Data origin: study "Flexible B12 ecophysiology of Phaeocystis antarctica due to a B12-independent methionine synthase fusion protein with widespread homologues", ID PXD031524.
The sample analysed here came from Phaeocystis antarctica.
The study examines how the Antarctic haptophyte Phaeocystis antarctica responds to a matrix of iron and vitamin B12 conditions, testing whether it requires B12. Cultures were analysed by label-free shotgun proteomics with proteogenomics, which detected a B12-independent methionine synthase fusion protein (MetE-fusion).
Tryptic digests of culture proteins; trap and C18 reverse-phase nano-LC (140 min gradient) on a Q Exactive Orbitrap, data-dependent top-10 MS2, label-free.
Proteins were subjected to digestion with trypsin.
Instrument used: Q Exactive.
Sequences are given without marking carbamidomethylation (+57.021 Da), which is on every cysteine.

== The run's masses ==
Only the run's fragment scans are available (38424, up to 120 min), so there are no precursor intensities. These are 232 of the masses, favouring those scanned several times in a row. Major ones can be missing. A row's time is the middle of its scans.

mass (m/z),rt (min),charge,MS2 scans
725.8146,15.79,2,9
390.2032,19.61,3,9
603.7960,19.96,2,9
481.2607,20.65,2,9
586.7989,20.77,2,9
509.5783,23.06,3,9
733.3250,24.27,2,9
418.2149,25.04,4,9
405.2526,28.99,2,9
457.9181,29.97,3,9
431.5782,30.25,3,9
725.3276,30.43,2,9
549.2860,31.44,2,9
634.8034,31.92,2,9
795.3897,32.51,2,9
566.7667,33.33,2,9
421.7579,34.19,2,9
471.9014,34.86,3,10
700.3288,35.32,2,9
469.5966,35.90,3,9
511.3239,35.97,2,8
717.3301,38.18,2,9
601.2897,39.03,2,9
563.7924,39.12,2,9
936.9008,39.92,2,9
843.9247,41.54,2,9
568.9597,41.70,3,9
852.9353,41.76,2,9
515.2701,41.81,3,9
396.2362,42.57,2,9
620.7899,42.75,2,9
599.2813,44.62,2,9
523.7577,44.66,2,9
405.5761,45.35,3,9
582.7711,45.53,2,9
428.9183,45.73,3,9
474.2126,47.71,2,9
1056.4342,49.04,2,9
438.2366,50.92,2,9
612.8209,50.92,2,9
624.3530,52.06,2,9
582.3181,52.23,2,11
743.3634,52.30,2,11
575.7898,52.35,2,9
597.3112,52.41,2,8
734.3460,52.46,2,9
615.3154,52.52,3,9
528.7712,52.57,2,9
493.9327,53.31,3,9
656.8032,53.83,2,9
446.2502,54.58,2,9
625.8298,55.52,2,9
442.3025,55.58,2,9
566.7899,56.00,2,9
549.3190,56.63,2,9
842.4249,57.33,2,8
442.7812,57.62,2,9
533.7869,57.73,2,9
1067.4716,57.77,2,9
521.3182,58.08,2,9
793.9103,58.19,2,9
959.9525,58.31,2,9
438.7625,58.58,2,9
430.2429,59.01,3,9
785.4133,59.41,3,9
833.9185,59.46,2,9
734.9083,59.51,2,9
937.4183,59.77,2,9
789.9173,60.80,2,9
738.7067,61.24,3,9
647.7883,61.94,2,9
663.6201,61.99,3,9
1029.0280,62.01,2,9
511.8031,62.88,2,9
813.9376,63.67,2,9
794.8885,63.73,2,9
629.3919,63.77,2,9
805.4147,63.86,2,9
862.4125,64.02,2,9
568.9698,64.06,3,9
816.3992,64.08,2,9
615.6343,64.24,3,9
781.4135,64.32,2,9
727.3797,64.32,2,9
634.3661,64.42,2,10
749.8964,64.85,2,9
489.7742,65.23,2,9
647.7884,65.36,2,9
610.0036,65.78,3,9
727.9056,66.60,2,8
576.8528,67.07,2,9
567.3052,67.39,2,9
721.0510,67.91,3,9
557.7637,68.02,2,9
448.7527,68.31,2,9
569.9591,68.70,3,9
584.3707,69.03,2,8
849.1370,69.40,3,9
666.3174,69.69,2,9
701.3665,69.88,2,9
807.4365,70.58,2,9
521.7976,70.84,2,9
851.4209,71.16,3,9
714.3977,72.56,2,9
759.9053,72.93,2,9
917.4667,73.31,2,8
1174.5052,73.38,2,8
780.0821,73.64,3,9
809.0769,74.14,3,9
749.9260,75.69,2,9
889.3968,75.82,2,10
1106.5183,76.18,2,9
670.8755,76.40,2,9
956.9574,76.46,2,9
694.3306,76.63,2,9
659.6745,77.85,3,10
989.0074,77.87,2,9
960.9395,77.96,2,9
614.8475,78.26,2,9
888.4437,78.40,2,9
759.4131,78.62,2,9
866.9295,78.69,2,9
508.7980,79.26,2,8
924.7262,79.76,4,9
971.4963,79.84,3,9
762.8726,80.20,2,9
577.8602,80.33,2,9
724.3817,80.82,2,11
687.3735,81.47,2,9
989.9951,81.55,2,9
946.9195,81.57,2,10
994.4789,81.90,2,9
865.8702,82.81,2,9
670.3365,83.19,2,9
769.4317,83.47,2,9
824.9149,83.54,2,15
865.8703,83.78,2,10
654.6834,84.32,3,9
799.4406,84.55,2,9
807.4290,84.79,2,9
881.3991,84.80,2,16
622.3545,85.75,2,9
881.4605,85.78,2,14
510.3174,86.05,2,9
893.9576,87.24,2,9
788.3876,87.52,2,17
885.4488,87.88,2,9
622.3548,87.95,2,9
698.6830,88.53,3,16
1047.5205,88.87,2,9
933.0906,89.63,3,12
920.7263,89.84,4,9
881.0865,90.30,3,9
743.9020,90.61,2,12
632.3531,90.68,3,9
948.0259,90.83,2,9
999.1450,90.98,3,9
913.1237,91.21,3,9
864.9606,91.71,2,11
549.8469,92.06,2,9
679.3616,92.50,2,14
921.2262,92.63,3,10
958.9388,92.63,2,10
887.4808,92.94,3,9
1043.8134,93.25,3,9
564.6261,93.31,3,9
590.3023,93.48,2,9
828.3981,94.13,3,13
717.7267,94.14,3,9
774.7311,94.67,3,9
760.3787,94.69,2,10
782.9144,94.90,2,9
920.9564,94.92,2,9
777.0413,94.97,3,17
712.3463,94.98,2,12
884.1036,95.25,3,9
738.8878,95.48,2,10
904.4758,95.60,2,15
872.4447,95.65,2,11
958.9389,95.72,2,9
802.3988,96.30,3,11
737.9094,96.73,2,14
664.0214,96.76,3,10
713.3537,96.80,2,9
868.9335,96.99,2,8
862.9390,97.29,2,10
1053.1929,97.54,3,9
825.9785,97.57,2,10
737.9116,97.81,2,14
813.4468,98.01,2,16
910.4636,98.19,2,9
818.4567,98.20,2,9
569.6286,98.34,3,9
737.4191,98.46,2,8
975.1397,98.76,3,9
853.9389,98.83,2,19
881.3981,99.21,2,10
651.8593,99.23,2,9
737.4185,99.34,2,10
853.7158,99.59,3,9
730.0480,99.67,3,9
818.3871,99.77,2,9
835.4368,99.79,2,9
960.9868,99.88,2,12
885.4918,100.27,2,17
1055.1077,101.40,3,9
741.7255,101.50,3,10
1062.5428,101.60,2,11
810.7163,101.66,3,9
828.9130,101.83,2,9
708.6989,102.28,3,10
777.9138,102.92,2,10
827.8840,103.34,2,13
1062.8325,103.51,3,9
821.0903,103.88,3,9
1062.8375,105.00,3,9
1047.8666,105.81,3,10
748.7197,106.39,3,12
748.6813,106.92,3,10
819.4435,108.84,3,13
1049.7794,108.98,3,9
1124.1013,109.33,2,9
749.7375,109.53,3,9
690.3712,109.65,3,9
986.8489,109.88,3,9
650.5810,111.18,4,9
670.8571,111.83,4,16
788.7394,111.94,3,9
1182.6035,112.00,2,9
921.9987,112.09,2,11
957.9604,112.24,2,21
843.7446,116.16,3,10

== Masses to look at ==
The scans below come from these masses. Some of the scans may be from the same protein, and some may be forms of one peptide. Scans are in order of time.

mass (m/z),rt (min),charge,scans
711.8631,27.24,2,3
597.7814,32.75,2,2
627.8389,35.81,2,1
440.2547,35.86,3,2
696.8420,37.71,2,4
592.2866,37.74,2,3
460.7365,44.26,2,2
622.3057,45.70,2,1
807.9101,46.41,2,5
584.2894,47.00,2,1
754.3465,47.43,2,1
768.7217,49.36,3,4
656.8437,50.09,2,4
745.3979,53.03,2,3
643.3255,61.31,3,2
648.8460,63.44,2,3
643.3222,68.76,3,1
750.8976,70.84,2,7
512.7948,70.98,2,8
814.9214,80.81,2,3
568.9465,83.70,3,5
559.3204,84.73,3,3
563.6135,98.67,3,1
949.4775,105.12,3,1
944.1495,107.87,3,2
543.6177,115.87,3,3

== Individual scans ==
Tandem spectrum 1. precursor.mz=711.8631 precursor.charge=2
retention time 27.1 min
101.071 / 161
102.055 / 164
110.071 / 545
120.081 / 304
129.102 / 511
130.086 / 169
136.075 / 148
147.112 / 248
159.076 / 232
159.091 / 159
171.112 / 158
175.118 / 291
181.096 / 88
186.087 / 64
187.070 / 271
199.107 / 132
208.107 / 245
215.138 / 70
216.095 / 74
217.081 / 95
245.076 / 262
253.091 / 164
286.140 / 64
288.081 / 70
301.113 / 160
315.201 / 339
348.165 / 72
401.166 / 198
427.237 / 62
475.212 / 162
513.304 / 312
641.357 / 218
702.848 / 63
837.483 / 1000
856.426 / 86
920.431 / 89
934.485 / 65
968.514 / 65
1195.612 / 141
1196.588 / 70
ID: LGDDGQPVGAPTPAK, confident, 99%
From: Uncharacterized protein (PANT1444_LOCUS6113, A0A7S0HG97)
Interpreted peaks: 147.11 (y1) | 315.20 (y3) | 513.30 (y5) | 641.36 (y7) | 837.48 (y9) | 171.11 (b2) | 286.14 (b3) | 401.17 (b4) | 129.10 (y1-H2O) | 130.09 (y1-NH3) | 702.85 (prec-H2O 2+) | 288.08 (int(GDD)) | 301.11 (int(DGQ)) | 101.07 (immonium Q)

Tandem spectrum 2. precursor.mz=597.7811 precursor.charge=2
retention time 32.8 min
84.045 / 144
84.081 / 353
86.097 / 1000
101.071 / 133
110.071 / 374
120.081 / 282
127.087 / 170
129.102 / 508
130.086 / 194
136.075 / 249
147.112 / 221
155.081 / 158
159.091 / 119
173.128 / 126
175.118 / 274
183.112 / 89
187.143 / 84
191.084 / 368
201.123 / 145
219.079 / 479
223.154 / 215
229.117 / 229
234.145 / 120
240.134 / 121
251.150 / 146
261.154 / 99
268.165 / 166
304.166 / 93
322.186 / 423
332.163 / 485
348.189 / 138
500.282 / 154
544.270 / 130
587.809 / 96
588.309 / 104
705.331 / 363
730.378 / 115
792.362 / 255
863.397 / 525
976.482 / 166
ID: M(+15.99)AIASPGNDFR, confident, 99%
From: GS catalytic domain-containing protein (PANT1444_LOCUS1735, A0A7S0DYV9)
Interpreted peaks: 175.12 (y1) | 322.19 (y2) | 705.33 (y6) | 792.36 (y7) | 863.40 (y8) | 976.48 (y9) | 219.08 (b2) | 332.16 (b3) | 155.08 (b2-CH4SO) | 268.17 (b3-CH4SO) | 191.08 (a2) | 304.17 (a3) | 86.10 (immonium L/I) | 120.08 (immonium F)

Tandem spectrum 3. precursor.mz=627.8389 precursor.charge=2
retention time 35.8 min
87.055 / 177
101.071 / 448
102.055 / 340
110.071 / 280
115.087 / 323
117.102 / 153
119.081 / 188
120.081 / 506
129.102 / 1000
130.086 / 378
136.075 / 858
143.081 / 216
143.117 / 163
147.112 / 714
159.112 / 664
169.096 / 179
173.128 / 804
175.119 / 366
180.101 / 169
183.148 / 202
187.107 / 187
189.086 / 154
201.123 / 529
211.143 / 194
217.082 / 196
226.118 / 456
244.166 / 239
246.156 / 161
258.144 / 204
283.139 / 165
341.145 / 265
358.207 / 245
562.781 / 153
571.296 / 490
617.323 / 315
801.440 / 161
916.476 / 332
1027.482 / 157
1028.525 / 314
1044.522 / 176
ID: LPQDALAGNVEK, confident, 99%
From: Uncharacterized protein (PANT1444_LOCUS18706, A0A7S0HZV6)
Interpreted peaks: 147.11 (y1) | 617.32 (y6) | 801.44 (y8) | 916.48 (y9) | 1044.52 (y10) | 571.30 (y11 2+) | 211.14 (b2) | 129.10 (y1-H2O) | 130.09 (y1-NH3) | 258.14 (y2-H2O) | 562.78 (y11-NH3 2+) | 183.15 (a2) | 341.15 (int(PQD)) | 87.06 (immonium N) | 101.07 (immonium Q) | 102.06 (immonium E)

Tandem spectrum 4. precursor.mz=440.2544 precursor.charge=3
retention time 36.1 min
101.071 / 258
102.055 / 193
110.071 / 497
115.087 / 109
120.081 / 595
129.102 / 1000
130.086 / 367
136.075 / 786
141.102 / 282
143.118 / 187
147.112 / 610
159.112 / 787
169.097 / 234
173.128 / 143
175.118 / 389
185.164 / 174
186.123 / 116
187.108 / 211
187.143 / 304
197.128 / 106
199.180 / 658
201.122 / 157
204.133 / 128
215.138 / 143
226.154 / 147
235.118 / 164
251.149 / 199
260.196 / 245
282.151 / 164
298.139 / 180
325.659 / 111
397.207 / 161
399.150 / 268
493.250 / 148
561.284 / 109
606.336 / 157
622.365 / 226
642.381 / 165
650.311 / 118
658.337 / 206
ID: LIQNVEPHLAGK, leaning, 70%
From: Polyadenylate-binding protein (PANT1444_LOCUS11531, A0A7S0ETD6), if the peptide is right
Interpreted peaks: 147.11 (y1) | 204.13 (y2) | 622.37 (y6) | 129.10 (y1-H2O) | 130.09 (y1-NH3) | 186.12 (y2-H2O) | 187.11 (y2-NH3) | 199.18 (a2) | 101.07 (immonium Q) | 102.06 (immonium E) | 110.07 (immonium H)

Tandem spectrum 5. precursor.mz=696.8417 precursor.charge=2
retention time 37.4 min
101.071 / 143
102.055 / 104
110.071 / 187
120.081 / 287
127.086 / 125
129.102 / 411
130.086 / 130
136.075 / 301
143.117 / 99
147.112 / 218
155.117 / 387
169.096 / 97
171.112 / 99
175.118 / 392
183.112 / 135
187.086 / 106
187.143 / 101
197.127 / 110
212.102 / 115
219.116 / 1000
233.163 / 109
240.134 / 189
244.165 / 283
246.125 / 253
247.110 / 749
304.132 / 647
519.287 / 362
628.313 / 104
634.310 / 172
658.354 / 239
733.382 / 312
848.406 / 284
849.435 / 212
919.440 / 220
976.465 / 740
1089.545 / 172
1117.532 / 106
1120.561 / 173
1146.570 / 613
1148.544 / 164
ID: M(+15.99)VGLGADVDTAATR, confident, 99%
From: Plasma membrane ATPase (PANT1444_LOCUS19068, A0A7S0I0Q1)
Interpreted peaks: 175.12 (y1) | 519.29 (y5) | 634.31 (y6) | 733.38 (y7) | 848.41 (y8) | 919.44 (y9) | 976.47 (y10) | 1089.55 (y11) | 1146.57 (y12) | 247.11 (b2) | 304.13 (b3) | 183.11 (b2-CH4SO) | 240.13 (b3-CH4SO) | 219.12 (a2) | 143.12 (int(GL-CO)) | 171.11 (int(GL))

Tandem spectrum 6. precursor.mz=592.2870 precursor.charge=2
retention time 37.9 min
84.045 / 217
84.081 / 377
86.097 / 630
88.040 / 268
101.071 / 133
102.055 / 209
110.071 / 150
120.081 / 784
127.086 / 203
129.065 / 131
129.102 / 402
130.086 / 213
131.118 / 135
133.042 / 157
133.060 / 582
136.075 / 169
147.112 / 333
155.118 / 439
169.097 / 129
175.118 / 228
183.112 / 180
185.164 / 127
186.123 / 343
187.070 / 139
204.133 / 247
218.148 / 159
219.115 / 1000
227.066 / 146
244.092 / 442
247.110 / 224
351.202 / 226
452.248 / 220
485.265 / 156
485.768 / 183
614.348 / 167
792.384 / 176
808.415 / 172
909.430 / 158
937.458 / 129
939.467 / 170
ID: M(+15.99)VEAADVTFGK, confident, 99%
From: Plasma membrane ATPase (PANT1444_LOCUS19068, A0A7S0I0Q1)
Interpreted peaks: 147.11 (y1) | 204.13 (y2) | 351.20 (y3) | 452.25 (y4) | 808.42 (y8) | 937.46 (y9) | 247.11 (b2) | 129.10 (y1-H2O) | 130.09 (y1-NH3) | 186.12 (y2-H2O) | 183.11 (b2-CH4SO) | 219.12 (a2) | 84.05 (immonium E-H2O) | 84.08 (immonium K-NH3) | 88.04 (immonium D) | 102.06 (immonium E) | 120.08 (immonium F)

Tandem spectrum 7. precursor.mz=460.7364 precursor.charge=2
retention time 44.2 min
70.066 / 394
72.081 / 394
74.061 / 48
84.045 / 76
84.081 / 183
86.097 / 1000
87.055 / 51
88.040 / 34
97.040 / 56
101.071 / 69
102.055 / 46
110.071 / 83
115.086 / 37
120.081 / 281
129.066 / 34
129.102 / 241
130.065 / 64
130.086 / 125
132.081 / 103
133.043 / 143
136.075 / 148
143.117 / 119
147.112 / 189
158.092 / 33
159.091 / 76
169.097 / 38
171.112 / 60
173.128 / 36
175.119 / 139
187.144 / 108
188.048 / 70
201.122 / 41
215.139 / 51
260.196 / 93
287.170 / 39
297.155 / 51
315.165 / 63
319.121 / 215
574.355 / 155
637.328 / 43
ID: CWGGSIIK, fairly confident, 90%
From: Plasma membrane ATPase (PANT1444_LOCUS19068, A0A7S0I0Q1)
Interpreted peaks: 147.11 (y1) | 260.20 (y2) | 574.36 (y6) | 129.10 (y1-H2O) | 130.09 (y1-NH3) | 133.04 (a1) | 319.12 (a2) | 315.17 (int(GGSI)) | 84.08 (immonium K-NH3) | 86.10 (immonium L/I) | 159.09 (immonium W)

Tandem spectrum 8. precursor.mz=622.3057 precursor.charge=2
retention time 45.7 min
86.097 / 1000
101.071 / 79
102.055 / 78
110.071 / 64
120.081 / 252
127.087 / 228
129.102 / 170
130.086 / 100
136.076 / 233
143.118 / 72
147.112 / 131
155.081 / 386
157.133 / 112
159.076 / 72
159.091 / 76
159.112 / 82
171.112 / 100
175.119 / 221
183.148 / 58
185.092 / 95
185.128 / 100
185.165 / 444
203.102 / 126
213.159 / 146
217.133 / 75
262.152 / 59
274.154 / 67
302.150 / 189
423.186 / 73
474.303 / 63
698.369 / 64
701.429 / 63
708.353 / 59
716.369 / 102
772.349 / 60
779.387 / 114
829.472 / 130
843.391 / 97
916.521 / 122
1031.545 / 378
ID: GPFVASYVM(+15.99)EK, confident, 99%
From: Small ribosomal subunit protein uS19c (rps19, G9FI67)
Interpreted peaks: 147.11 (y1) | 423.19 (y3) | 772.35 (y6) | 843.39 (y7) | 155.08 (b2) | 302.15 (b3) | 129.10 (y1-H2O) | 130.09 (y1-NH3) | 708.35 (y6-CH4SO) | 779.39 (y7-CH4SO) | 127.09 (a2) | 274.15 (a3) | 102.06 (immonium E) | 120.08 (immonium F) | 136.08 (immonium Y)
Further peaks fit a co-eluting peptide: IVDSGANIVLSR (2+, m/z 622.35): 175.12 (y1) | 213.16 (b2) | 262.15 (y2) | 474.30 (y4) | 701.43 (y6) | 916.52 (y9) | 1031.55 (y10)

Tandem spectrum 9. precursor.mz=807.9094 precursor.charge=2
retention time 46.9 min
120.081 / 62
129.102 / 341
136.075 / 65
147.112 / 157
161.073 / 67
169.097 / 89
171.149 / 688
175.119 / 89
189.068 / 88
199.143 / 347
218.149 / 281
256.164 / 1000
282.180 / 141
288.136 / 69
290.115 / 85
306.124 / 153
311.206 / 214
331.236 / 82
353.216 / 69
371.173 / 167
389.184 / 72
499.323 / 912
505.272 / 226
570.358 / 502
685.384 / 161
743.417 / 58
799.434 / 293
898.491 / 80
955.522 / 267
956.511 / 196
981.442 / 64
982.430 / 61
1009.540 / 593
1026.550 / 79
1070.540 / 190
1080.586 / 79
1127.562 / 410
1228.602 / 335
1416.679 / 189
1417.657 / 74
ID: VVGMTGDGVNDAPALAK, confident, 99%
From: Plasma membrane ATPase (PANT1444_LOCUS19068, A0A7S0I0Q1)
Interpreted peaks: 147.11 (y1) | 218.15 (y2) | 331.24 (y3) | 499.32 (y5) | 570.36 (y6) | 685.38 (y7) | 799.43 (y8) | 898.49 (y9) | 955.52 (y10) | 1070.54 (y11) | 1127.56 (y12) | 1228.60 (y13) | 1416.68 (y15) | 199.14 (b2) | 256.16 (b3) | 129.10 (y1-H2O) | 171.15 (a2) | 161.07 (int(GM-CO)) | 169.10 (int(AP)) | 189.07 (int(GM)) | 282.18 (int(PAL)) | 288.14 (int(VGM)) | 290.12 (int(GMT)) | 353.22 (int(APAL)) | 389.18 (int(VGMT))

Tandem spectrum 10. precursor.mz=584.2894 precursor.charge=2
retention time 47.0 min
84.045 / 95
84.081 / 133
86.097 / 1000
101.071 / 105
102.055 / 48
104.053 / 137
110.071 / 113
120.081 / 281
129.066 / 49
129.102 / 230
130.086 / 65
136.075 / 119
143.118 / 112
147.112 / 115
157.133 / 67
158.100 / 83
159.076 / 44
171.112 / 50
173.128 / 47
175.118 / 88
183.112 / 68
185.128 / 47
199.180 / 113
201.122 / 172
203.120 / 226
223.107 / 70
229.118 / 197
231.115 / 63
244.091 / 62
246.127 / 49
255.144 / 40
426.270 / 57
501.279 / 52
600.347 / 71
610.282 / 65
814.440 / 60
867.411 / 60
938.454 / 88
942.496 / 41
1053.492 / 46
ID: MVEAADVTFGK, tentative, 60%
From: Plasma membrane ATPase (PANT1444_LOCUS19068, A0A7S0I0Q1), if the peptide is right
Interpreted peaks: 147.11 (y1) | 231.12 (b2) | 129.10 (y1-H2O) | 130.09 (y1-NH3) | 203.12 (a2) | 84.05 (immonium E-H2O) | 84.08 (immonium K-NH3) | 102.06 (immonium E) | 104.05 (immonium M) | 120.08 (immonium F)

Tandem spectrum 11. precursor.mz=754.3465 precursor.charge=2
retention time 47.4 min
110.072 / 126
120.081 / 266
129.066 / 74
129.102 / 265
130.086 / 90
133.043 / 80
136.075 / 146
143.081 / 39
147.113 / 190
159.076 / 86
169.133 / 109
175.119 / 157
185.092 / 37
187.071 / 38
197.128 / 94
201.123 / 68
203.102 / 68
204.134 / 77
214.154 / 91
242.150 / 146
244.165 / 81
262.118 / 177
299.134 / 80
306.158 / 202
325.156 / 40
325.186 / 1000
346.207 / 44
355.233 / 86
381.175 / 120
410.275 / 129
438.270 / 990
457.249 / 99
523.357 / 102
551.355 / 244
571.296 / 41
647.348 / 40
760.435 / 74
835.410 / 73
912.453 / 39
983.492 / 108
ID: AGSCDDAALAMVAQK, fairly confident, 90%
From: Uncharacterized protein (PANT1444_LOCUS6113, A0A7S0HG97)
Interpreted peaks: 147.11 (y1) | 346.21 (y3) | 647.35 (y6) | 760.44 (y7) | 129.07 (b2) | 129.10 (y1-H2O) | 130.09 (y1-NH3) | 133.04 (immonium C(cam))

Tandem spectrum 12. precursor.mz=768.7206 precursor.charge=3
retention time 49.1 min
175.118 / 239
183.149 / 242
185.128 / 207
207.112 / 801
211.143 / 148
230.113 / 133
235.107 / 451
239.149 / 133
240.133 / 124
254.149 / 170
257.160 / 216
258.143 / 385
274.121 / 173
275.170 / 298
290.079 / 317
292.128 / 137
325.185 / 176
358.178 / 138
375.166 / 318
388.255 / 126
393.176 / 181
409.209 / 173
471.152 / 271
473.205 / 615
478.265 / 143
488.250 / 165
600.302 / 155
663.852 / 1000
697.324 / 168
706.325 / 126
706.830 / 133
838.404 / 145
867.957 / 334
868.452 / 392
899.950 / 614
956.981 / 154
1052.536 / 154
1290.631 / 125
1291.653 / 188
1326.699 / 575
ID: YAGTLPIM(+15.99)DPPRADTAETIQK, fairly confident, 90%
From: Plasma membrane ATPase (PANT1444_LOCUS19068, A0A7S0I0Q1)
Interpreted peaks: 275.17 (y2) | 388.26 (y3) | 1326.70 (y12) | 663.85 (y12 2+) | 899.95 (y16 2+) | 235.11 (b2) | 292.13 (b3) | 393.18 (b4) | 257.16 (y2-H2O) | 258.14 (y2-NH3) | 867.96 (y16-CH4SO 2+) | 274.12 (b3-H2O) | 375.17 (b4-H2O) | 488.25 (b5-H2O) | 207.11 (a2) | 183.15 (int(LP-CO)) | 211.14 (int(LP)) | 230.11 (int(AGT)) | 358.18 (int(PIM(+15.99))) | 473.21 (int(PIM(+15.99)D)) | 868.45 (y16-CH4SO 2+ isotope)

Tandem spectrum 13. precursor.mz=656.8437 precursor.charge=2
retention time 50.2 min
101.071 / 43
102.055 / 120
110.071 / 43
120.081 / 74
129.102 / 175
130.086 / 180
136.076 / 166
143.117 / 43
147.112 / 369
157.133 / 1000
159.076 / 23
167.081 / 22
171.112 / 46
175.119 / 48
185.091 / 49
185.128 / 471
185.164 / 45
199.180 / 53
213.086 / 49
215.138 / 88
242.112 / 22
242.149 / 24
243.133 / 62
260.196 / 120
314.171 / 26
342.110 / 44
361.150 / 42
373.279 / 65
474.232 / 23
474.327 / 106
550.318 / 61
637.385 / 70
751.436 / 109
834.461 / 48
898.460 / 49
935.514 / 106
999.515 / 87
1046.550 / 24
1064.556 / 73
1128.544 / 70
ID: ALETM(+15.99)NYTLIK, confident, 99%
From: Polyadenylate-binding protein (PANT1444_LOCUS11531, A0A7S0ETD6)
Interpreted peaks: 147.11 (y1) | 260.20 (y2) | 373.28 (y3) | 474.33 (y4) | 637.39 (y5) | 751.44 (y6) | 898.46 (y7) | 999.52 (y8) | 185.13 (b2) | 314.17 (b3) | 129.10 (y1-H2O) | 130.09 (y1-NH3) | 935.51 (y8-CH4SO) | 1064.56 (y9-CH4SO) | 157.13 (a2) | 215.14 (int(TL)) | 243.13 (int(LE)) | 102.06 (immonium E) | 136.08 (immonium Y)

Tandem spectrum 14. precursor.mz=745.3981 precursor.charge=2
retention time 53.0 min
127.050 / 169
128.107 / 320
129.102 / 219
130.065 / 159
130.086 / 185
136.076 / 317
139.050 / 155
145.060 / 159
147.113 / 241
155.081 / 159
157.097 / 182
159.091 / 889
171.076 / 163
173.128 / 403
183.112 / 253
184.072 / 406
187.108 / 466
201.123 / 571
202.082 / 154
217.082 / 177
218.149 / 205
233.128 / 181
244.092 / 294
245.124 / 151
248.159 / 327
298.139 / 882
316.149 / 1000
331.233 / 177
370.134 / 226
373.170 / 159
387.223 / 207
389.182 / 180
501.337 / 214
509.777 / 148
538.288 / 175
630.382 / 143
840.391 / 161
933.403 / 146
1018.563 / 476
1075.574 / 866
ID: VTDVGPYQEGLLAK, confident, 99%
From: ATP synthase subunit alpha (PANT1444_LOCUS12578, A0A7S0HS29)
Interpreted peaks: 147.11 (y1) | 218.15 (y2) | 331.23 (y3) | 501.34 (y5) | 630.38 (y6) | 1018.56 (y9) | 509.78 (y9 2+) | 1075.57 (y10) | 538.29 (y10 2+) | 201.12 (b2) | 316.15 (b3) | 129.10 (y1-H2O) | 130.09 (y1-NH3) | 183.11 (b2-H2O) | 298.14 (b3-H2O) | 173.13 (a2) | 155.08 (int(GP)) | 157.10 (int(VG)) | 217.08 (int(TD)) | 373.17 (int(TDVG)) | 389.18 (int(PYQ)) | 136.08 (immonium Y)

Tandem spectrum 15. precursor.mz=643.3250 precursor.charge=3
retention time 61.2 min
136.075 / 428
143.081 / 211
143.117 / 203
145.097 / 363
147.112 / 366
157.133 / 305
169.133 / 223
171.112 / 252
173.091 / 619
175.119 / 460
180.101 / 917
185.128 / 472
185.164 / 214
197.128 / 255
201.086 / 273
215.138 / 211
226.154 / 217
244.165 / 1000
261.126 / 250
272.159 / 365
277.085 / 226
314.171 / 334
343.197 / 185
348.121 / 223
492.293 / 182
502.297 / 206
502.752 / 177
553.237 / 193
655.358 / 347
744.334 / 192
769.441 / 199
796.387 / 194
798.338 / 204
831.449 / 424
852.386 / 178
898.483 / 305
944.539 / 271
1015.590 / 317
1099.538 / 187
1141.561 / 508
ID: IM(+15.99)EALSVLQMHSDNVPK, leaning, 75% / IMEALSVLQM(+15.99)HSDNVPK, doubtful, 15%
The fragments leave the site open.
From: Polyadenylate-binding protein (PANT1444_LOCUS11531, A0A7S0ETD6)
Interpreted peaks under the best match: 147.11 (y1) | 244.17 (y2) | 796.39 (y7) | 261.13 (b2) | 226.15 (y2-H2O) | 197.13 (b2-CH4SO)

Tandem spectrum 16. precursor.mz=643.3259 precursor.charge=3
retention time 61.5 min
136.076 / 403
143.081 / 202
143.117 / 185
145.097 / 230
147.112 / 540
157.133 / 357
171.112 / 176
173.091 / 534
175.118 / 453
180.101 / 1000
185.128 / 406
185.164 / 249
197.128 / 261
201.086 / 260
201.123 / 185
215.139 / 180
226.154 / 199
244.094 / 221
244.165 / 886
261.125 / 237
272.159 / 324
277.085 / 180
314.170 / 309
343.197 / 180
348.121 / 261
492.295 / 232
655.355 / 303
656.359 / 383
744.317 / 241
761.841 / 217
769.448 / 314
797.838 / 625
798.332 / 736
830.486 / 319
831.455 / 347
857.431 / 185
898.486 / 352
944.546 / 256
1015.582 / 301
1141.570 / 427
ID: IM(+15.99)EALSVLQMHSDNVPK, tentative, 50% / IMEALSVLQM(+15.99)HSDNVPK, doubtful, 10%
The fragments leave the site open.
From: Polyadenylate-binding protein (PANT1444_LOCUS11531, A0A7S0ETD6), if the peptide is right
Interpreted peaks under the best match: 147.11 (y1) | 244.17 (y2) | 261.13 (b2) | 226.15 (y2-H2O) | 197.13 (b2-CH4SO)

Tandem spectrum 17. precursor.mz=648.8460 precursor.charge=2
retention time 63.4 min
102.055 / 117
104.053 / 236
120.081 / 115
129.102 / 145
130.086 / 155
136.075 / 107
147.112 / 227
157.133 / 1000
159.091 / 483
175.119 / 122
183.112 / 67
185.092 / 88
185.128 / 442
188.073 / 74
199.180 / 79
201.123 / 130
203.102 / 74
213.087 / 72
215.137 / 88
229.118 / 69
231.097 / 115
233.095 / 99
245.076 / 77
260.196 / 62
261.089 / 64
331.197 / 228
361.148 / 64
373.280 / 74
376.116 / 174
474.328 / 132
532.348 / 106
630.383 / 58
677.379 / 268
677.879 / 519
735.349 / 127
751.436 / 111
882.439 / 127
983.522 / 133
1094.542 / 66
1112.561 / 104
Against scan 13, the neutral mass is about 16.00 Da lighter. Shared peaks include scan 13's b2, y1, y2, y3, y4 and y6. Shifted by that mass: that scan's y8 to 983.52.
ID: ALETMNYTLIK, confident, 99%
From: Polyadenylate-binding protein (PANT1444_LOCUS11531, A0A7S0ETD6)
Interpreted peaks: 147.11 (y1) | 260.20 (y2) | 373.28 (y3) | 474.33 (y4) | 751.44 (y6) | 983.52 (y8) | 1112.56 (y9) | 185.13 (b2) | 129.10 (y1-H2O) | 130.09 (y1-NH3) | 1094.54 (y9-H2O) | 157.13 (a2) | 203.10 (int(ET-CO)) | 213.09 (int(ET-H2O)) | 215.14 (int(TL)) | 231.10 (int(ET)) | 233.10 (int(TM)) | 102.06 (immonium E) | 104.05 (immonium M) | 136.08 (immonium Y)

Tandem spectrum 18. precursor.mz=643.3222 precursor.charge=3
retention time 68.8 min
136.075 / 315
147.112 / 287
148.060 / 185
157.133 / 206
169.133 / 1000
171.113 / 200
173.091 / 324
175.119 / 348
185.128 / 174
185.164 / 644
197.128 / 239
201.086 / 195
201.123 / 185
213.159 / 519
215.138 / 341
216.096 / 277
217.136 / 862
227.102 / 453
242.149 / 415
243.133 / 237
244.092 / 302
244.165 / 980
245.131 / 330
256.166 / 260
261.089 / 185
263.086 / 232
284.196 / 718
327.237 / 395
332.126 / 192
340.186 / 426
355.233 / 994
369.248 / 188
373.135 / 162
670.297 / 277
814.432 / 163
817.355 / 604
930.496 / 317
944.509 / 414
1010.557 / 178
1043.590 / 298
ID: IMEALSVLQM(+15.99)HSDNVPK, tentative, 60%
From: Polyadenylate-binding protein (PANT1444_LOCUS11531, A0A7S0ETD6), if the peptide is right
Interpreted peaks: 147.11 (y1) | 244.17 (y2) | 245.13 (b2) | 217.14 (a2)

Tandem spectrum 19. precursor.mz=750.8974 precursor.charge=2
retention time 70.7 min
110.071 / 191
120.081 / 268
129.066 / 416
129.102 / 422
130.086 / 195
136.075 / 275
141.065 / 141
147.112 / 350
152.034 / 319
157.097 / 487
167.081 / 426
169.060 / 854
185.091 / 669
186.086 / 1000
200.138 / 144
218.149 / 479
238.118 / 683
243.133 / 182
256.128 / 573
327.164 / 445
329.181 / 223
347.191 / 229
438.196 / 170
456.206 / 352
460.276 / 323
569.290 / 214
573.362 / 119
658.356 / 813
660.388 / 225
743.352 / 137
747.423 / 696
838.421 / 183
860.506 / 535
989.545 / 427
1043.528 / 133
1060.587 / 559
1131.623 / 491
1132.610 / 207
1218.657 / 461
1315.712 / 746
ID: GQPSAAELSSIIEAK, confident, 99%
From: ATP synthase subunit alpha (PANT1444_LOCUS12578, A0A7S0HS29)
Interpreted peaks: 147.11 (y1) | 218.15 (y2) | 347.19 (y3) | 460.28 (y4) | 573.36 (y5) | 660.39 (y6) | 747.42 (y7) | 860.51 (y8) | 989.55 (y9) | 1060.59 (y10) | 1131.62 (y11) | 1218.66 (y12) | 1315.71 (y13) | 658.36 (y13 2+) | 186.09 (b2) | 129.10 (y1-H2O) | 130.09 (y1-NH3) | 200.14 (y2-H2O) | 329.18 (y3-H2O) | 169.06 (b2-NH3) | 157.10 (int(PS-CO)) | 167.08 (int(PS-H2O)) | 185.09 (int(PS)) | 238.12 (int(PSA-H2O)) | 243.13 (int(EL)) | 256.13 (int(PSA)) | 327.16 (int(PSAA)) | 456.21 (int(PSAAE)) | 569.29 (int(PSAAEL))

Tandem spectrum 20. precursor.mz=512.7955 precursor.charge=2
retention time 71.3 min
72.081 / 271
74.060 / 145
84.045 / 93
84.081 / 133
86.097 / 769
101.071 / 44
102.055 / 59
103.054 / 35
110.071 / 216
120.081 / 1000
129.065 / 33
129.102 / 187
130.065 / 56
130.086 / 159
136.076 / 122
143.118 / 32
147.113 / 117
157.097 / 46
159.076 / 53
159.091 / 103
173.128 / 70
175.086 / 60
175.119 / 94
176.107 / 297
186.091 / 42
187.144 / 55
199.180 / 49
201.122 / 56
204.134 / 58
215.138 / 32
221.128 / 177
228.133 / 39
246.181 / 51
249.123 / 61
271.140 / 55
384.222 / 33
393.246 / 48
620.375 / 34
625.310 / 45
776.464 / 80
ID: FTGVNLFVK, confident, 99%
From: Polyadenylate-binding protein (PANT1444_LOCUS11531, A0A7S0ETD6)
Interpreted peaks: 147.11 (y1) | 246.18 (y2) | 393.25 (y3) | 620.38 (y5) | 776.46 (y7) | 249.12 (b2) | 129.10 (y1-H2O) | 130.09 (y1-NH3) | 221.13 (a2) | 157.10 (int(GV)) | 159.08 (int(TG)) | 228.13 (int(NL)) | 271.14 (int(GVN)) | 384.22 (int(GVNL)) | 72.08 (immonium V) | 74.06 (immonium T) | 84.08 (immonium K-NH3) | 86.10 (immonium L/I) | 120.08 (immonium F)

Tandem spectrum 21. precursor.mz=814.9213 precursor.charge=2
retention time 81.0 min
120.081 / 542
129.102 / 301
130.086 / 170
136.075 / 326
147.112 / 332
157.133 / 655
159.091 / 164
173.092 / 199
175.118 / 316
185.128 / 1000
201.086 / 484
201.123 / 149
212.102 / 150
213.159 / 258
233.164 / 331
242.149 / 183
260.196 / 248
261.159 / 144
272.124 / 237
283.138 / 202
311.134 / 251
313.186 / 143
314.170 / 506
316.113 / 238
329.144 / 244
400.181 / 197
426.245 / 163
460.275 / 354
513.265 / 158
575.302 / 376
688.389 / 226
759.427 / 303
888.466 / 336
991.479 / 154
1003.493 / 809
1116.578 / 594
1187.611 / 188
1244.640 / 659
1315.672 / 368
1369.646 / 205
ID: IAEAGALDEALDAELK, confident, 99%
From: ATP synthase subunit alpha (PANT1444_LOCUS12578, A0A7S0HS29)
Interpreted peaks: 147.11 (y1) | 260.20 (y2) | 460.28 (y4) | 575.30 (y5) | 688.39 (y6) | 759.43 (y7) | 888.47 (y8) | 1003.49 (y9) | 1116.58 (y10) | 1187.61 (y11) | 1244.64 (y12) | 1315.67 (y13) | 185.13 (b2) | 314.17 (b3) | 513.27 (b6) | 1369.65 (b14) | 129.10 (y1-H2O) | 130.09 (y1-NH3) | 157.13 (a2) | 173.09 (int(AE-CO)) | 201.09 (int(AE)) | 242.15 (int(GAL)) | 272.12 (int(AEA)) | 313.19 (int(AGAL)) | 316.11 (int(DEA)) | 329.14 (int(AEAG))

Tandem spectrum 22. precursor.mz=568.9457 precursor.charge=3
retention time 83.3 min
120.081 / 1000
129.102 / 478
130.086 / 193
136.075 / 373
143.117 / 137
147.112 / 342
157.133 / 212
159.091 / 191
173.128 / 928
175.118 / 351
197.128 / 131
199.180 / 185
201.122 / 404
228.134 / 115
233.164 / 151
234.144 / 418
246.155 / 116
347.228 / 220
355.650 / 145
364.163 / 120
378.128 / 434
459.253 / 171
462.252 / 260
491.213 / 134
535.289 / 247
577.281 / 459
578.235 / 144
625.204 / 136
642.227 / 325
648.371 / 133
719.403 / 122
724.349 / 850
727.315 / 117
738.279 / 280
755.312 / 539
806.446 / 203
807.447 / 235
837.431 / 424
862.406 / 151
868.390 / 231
ID: DNGM(+15.99)HALIIFDDLSK, confident, 99%
From: ATP synthase subunit alpha (PANT1444_LOCUS12578, A0A7S0HS29)
Interpreted peaks: 147.11 (y1) | 234.14 (y2) | 347.23 (y3) | 462.25 (y4) | 577.28 (y5) | 724.35 (y6) | 837.43 (y7) | 642.23 (b6) | 755.31 (b7) | 868.39 (b8) | 129.10 (y1-H2O) | 130.09 (y1-NH3) | 625.20 (b6-NH3) | 738.28 (b7-NH3) | 727.32 (a7) | 173.13 (int(LS-CO)) | 201.12 (int(LS)) | 378.13 (int(FDD)) | 491.21 (int(IFDD)) | 120.08 (immonium F)

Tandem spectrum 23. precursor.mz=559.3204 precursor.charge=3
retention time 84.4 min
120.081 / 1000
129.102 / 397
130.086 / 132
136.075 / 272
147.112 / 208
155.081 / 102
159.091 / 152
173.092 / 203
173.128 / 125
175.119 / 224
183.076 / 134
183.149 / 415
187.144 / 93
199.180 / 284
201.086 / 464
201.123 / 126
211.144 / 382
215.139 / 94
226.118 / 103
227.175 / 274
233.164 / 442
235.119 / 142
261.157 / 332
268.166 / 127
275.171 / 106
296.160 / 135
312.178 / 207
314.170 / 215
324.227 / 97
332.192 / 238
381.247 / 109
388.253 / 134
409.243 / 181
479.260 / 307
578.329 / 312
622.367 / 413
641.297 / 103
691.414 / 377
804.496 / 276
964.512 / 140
ID: LFPLIQNVEPHLAGK, fairly confident, 90%
From: Polyadenylate-binding protein (PANT1444_LOCUS11531, A0A7S0ETD6)
Interpreted peaks: 147.11 (y1) | 275.17 (y3) | 388.25 (y4) | 622.37 (y6) | 964.51 (y9) | 261.16 (b2) | 129.10 (y1-H2O) | 130.09 (y1-NH3) | 233.16 (a2) | 324.23 (int(PLI)) | 120.08 (immonium F)

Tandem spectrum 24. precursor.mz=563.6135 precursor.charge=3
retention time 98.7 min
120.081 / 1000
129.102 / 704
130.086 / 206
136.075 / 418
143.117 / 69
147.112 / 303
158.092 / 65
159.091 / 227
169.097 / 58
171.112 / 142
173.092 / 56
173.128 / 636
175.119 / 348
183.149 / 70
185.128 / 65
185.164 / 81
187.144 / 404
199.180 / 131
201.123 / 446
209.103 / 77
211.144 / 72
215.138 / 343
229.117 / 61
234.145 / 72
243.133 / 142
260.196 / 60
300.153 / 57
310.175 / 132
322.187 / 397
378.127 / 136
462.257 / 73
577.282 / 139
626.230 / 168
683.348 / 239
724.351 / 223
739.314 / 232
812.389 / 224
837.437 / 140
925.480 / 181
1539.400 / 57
Relative to scan 22, this peptide measures about 16.00 Da lighter. Recurring here: scan 22's y1, y2, y4, y5, y6 and y7. Moved by the same mass: scan 22's b6 to 626.23, b7 to 739.31.
ID: DNGMHALIIFDDLSK, confident, 99%
From: ATP synthase subunit alpha (PANT1444_LOCUS12578, A0A7S0HS29)
Interpreted peaks: 147.11 (y1) | 234.15 (y2) | 462.26 (y4) | 577.28 (y5) | 724.35 (y6) | 837.44 (y7) | 626.23 (b6) | 739.31 (b7) | 129.10 (y1-H2O) | 130.09 (y1-NH3) | 322.19 (int(HAL)) | 378.13 (int(FDD)) | 120.08 (immonium F)

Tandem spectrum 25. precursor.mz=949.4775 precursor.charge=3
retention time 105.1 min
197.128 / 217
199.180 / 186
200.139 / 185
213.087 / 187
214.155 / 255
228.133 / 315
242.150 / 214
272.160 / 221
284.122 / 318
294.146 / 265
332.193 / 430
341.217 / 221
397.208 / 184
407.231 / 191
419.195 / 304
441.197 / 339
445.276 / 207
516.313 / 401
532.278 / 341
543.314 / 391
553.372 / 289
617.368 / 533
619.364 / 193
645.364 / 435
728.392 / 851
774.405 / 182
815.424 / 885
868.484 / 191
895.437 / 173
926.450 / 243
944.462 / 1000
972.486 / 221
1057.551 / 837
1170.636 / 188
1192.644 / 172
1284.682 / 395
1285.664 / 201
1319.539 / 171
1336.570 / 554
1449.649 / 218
ID: ITGM(+15.99)LLEM(+15.99)DNGELLNLLESPDALNAK, confident, 99%
From: Polyadenylate-binding protein (PANT1444_LOCUS11531, A0A7S0ETD6)
Interpreted peaks: 332.19 (y3) | 445.28 (y4) | 516.31 (y5) | 728.39 (y7) | 815.42 (y8) | 944.46 (y9) | 1057.55 (y10) | 1170.64 (y11) | 1284.68 (y12) | 272.16 (b3) | 419.20 (b4) | 532.28 (b5) | 645.36 (b6) | 774.41 (b7) | 1336.57 (b12) | 1449.65 (b13) | 200.14 (y2-H2O) | 926.45 (y9-H2O) | 197.13 (b2-H2O) | 1319.54 (b12-NH3) | 617.37 (a6) | 213.09 (int(PD)) | 228.13 (int(LN)) | 284.12 (int(PDA)) | 341.22 (int(LLN)) | 397.21 (int(PDAL))

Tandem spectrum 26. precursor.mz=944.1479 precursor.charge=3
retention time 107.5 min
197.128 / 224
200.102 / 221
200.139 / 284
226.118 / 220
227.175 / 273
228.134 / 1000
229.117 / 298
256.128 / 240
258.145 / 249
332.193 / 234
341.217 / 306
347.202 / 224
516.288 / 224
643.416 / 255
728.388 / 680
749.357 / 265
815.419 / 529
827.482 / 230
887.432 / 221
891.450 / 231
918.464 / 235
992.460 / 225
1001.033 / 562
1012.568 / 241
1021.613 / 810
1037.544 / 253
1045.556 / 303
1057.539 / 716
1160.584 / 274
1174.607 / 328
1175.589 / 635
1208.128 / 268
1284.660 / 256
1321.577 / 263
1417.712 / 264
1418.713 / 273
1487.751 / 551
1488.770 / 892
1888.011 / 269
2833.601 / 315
Against scan 25, the neutral mass is about 15.99 Da lighter. The peaks in common include scan 25's y3, y7, y8, y10 and y12. Shifted by that mass: scan 25's b5 to 516.29.
ID: ITGMLLEM(+15.99)DNGELLNLLESPDALNAK, tentative, 55%
From: Polyadenylate-binding protein (PANT1444_LOCUS11531, A0A7S0ETD6), if the peptide is right
Interpreted peaks: 332.19 (y3) | 728.39 (y7) | 815.42 (y8) | 1057.54 (y10) | 1284.66 (y12) | 516.29 (b5) | 200.14 (y2-H2O) | 197.13 (b2-H2O) | 887.43 (b8-H2O) | 341.22 (int(LLN))

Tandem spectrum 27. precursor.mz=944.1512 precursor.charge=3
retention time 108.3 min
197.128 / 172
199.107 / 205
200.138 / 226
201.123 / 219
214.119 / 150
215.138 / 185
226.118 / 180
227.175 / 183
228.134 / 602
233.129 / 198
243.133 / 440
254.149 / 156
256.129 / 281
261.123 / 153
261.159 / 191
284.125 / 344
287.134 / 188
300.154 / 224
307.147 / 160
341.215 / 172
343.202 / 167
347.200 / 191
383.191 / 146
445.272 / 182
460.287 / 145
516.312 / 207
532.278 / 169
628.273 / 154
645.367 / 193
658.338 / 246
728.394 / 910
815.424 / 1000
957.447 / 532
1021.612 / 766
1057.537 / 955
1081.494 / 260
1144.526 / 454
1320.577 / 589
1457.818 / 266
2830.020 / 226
Compared with scan 25, the neutral mass is about 15.98 Da lighter. Shared peaks include that scan's b5, b6, y4, y5, y7 and y8. Shifted by that mass: that scan's b12 to 1320.58.
ID: ITGM(+15.99)LLEMDNGELLNLLESPDALNAK, fairly confident, 90%
From: Polyadenylate-binding protein (PANT1444_LOCUS11531, A0A7S0ETD6)
Interpreted peaks: 445.27 (y4) | 516.31 (y5) | 728.39 (y7) | 815.42 (y8) | 215.14 (b2) | 532.28 (b5) | 645.37 (b6) | 1320.58 (b12) | 200.14 (y2-H2O) | 201.12 (y2-NH3) | 197.13 (b2-H2O) | 254.15 (b3-H2O) | 284.13 (int(PDA)) | 300.15 (int(GEL)) | 341.22 (int(LLN))

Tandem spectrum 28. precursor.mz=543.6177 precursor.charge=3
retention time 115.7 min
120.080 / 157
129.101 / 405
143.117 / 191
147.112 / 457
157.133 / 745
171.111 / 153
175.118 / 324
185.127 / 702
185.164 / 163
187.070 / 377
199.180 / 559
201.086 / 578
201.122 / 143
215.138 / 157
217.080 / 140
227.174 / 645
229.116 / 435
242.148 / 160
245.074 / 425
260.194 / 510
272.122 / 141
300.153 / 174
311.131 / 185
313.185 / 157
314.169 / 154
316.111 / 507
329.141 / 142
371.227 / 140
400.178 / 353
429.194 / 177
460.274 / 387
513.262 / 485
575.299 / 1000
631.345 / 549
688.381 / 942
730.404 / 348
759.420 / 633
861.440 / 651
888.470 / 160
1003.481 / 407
The same neutral mass as scan 21, at another charge, but 35 min later. Recurring here: that scan's y1, y2, y4, y5, y6, y7, y8 and y9.
ID: IAEAGALDEALDAELK, confident, 99%
From: ATP synthase subunit alpha (PANT1444_LOCUS12578, A0A7S0HS29)
Interpreted peaks: 147.11 (y1) | 260.19 (y2) | 460.27 (y4) | 575.30 (y5) | 688.38 (y6) | 759.42 (y7) | 888.47 (y8) | 1003.48 (y9) | 185.13 (b2) | 314.17 (b3) | 513.26 (b6) | 129.10 (y1-H2O) | 371.23 (y3-H2O) | 157.13 (a2) | 187.07 (int(DA)) | 201.09 (int(AE)) | 201.12 (int(LD-CO)) | 217.08 (int(DE-CO)) | 229.12 (int(LD)) | 242.15 (int(GAL)) | 245.07 (int(DE)) | 272.12 (int(AEA)) | 300.15 (int(ALD)) | 313.19 (int(AGAL)) | 316.11 (int(DEA)) | 329.14 (int(AEAG)) | 429.19 (int(ALDE))

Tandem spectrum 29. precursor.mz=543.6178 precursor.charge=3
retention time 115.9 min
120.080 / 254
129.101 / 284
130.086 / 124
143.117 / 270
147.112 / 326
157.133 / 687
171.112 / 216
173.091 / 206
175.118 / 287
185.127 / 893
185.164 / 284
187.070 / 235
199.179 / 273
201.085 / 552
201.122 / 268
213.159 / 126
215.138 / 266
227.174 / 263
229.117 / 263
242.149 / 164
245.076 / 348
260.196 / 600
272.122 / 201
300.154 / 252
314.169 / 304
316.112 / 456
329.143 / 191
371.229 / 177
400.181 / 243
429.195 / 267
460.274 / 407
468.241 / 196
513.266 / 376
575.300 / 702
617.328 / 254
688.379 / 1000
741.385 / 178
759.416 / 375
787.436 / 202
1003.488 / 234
Same precursor as scan 28 and at about the same time. Shared peaks include scan 28's b6, y1, y2, y4, y5, y6, y7 and y9.
ID: IAEAGALDEALDAELK, confident, 99%
From: ATP synthase subunit alpha (PANT1444_LOCUS12578, A0A7S0HS29)
Interpreted peaks: 147.11 (y1) | 260.20 (y2) | 460.27 (y4) | 575.30 (y5) | 688.38 (y6) | 759.42 (y7) | 1003.49 (y9) | 185.13 (b2) | 314.17 (b3) | 513.27 (b6) | 129.10 (y1-H2O) | 130.09 (y1-NH3) | 371.23 (y3-H2O) | 157.13 (a2) | 173.09 (int(AE-CO)) | 187.07 (int(DA)) | 201.09 (int(AE)) | 201.12 (int(LD-CO)) | 229.12 (int(LD)) | 242.15 (int(GAL)) | 245.08 (int(DE)) | 272.12 (int(AEA)) | 300.15 (int(ALD)) | 316.11 (int(DEA)) | 329.14 (int(AEAG)) | 429.20 (int(ALDE))

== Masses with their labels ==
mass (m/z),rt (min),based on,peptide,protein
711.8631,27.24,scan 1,LGDDGQPVGAPTPAK,Uncharacterized protein (A0A7S0HG97)
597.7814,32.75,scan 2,M(+15.99)AIASPGNDFR,GS catalytic domain-containing protein (A0A7S0DYV9)
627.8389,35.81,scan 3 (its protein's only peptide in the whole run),LPQDALAGNVEK,Uncharacterized protein (A0A7S0HZV6) (rests on one peptide)
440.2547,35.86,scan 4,LIQNVEPHLAGK (uncertain),"Polyadenylate-binding protein (A0A7S0ETD6), if the peptide is right"
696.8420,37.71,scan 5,M(+15.99)VGLGADVDTAATR,Plasma membrane ATPase (A0A7S0I0Q1)
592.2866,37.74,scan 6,M(+15.99)VEAADVTFGK,Plasma membrane ATPase (A0A7S0I0Q1)
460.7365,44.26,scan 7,CWGGSIIK,Plasma membrane ATPase (A0A7S0I0Q1)
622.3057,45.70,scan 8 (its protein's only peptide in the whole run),GPFVASYVM(+15.99)EK,rps19 (rests on one peptide)
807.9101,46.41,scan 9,VVGMTGDGVNDAPALAK,Plasma membrane ATPase (A0A7S0I0Q1)
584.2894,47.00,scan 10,MVEAADVTFGK (uncertain),"Plasma membrane ATPase (A0A7S0I0Q1), if the peptide is right"
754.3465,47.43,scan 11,AGSCDDAALAMVAQK,Uncharacterized protein (A0A7S0HG97)
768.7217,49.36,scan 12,YAGTLPIM(+15.99)DPPRADTAETIQK,Plasma membrane ATPase (A0A7S0I0Q1)
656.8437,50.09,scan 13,ALETM(+15.99)NYTLIK,Polyadenylate-binding protein (A0A7S0ETD6)
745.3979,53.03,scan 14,VTDVGPYQEGLLAK,ATP synthase subunit alpha (A0A7S0HS29)
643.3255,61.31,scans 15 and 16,IM(+15.99)EALSVLQMHSDNVPK (site uncertain),Polyadenylate-binding protein (A0A7S0ETD6)
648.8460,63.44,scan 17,ALETMNYTLIK,Polyadenylate-binding protein (A0A7S0ETD6)
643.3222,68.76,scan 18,IMEALSVLQM(+15.99)HSDNVPK (uncertain),"Polyadenylate-binding protein (A0A7S0ETD6), if the peptide is right"
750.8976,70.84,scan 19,GQPSAAELSSIIEAK,ATP synthase subunit alpha (A0A7S0HS29)
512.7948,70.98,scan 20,FTGVNLFVK,Polyadenylate-binding protein (A0A7S0ETD6)
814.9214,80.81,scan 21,IAEAGALDEALDAELK,ATP synthase subunit alpha (A0A7S0HS29)
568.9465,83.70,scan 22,DNGM(+15.99)HALIIFDDLSK,ATP synthase subunit alpha (A0A7S0HS29)
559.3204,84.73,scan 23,LFPLIQNVEPHLAGK,Polyadenylate-binding protein (A0A7S0ETD6)
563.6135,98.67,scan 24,DNGMHALIIFDDLSK,ATP synthase subunit alpha (A0A7S0HS29)
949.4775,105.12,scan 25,ITGM(+15.99)LLEM(+15.99)DNGELLNLLESPDALNAK,Polyadenylate-binding protein (A0A7S0ETD6)
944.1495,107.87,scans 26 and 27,ITGM(+15.99)LLEMDNGELLNLLESPDALNAK,Polyadenylate-binding protein (A0A7S0ETD6)
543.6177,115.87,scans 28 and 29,IAEAGALDEALDAELK,ATP synthase subunit alpha (A0A7S0HS29)

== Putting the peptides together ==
- Scans 1 and 11: 2 peptides of Uncharacterized protein (PANT1444_LOCUS6113, A0A7S0HG97). These scans cover residues 140-154 and 229-243 of its 299 residues.
- Scans 5, 6, 7, 9 and 12: 5 peptides of Plasma membrane ATPase (PANT1444_LOCUS19068, A0A7S0I0Q1). These scans cover residues 192-199, 383-396, 462-472, 491-511 and 587-603 of its 894 residues. Scan 10 may belong here too.
- Scans 13, 15, 17, 20, 23, 25 and 27: 5 peptides of Polyadenylate-binding protein (PANT1444_LOCUS11531, A0A7S0ETD6). These scans cover residues 12-22, 235-243 and 506-563 of its 572 residues. Scans 4, 16, 18 and 26 may belong here too.
- Scans 14, 19, 21, 22, 24, 28 and 29: 4 peptides of ATP synthase subunit alpha (PANT1444_LOCUS12578, A0A7S0HS29). These scans cover residues 52-66, 311-325, 510-523 and 535-550 of its 565 residues.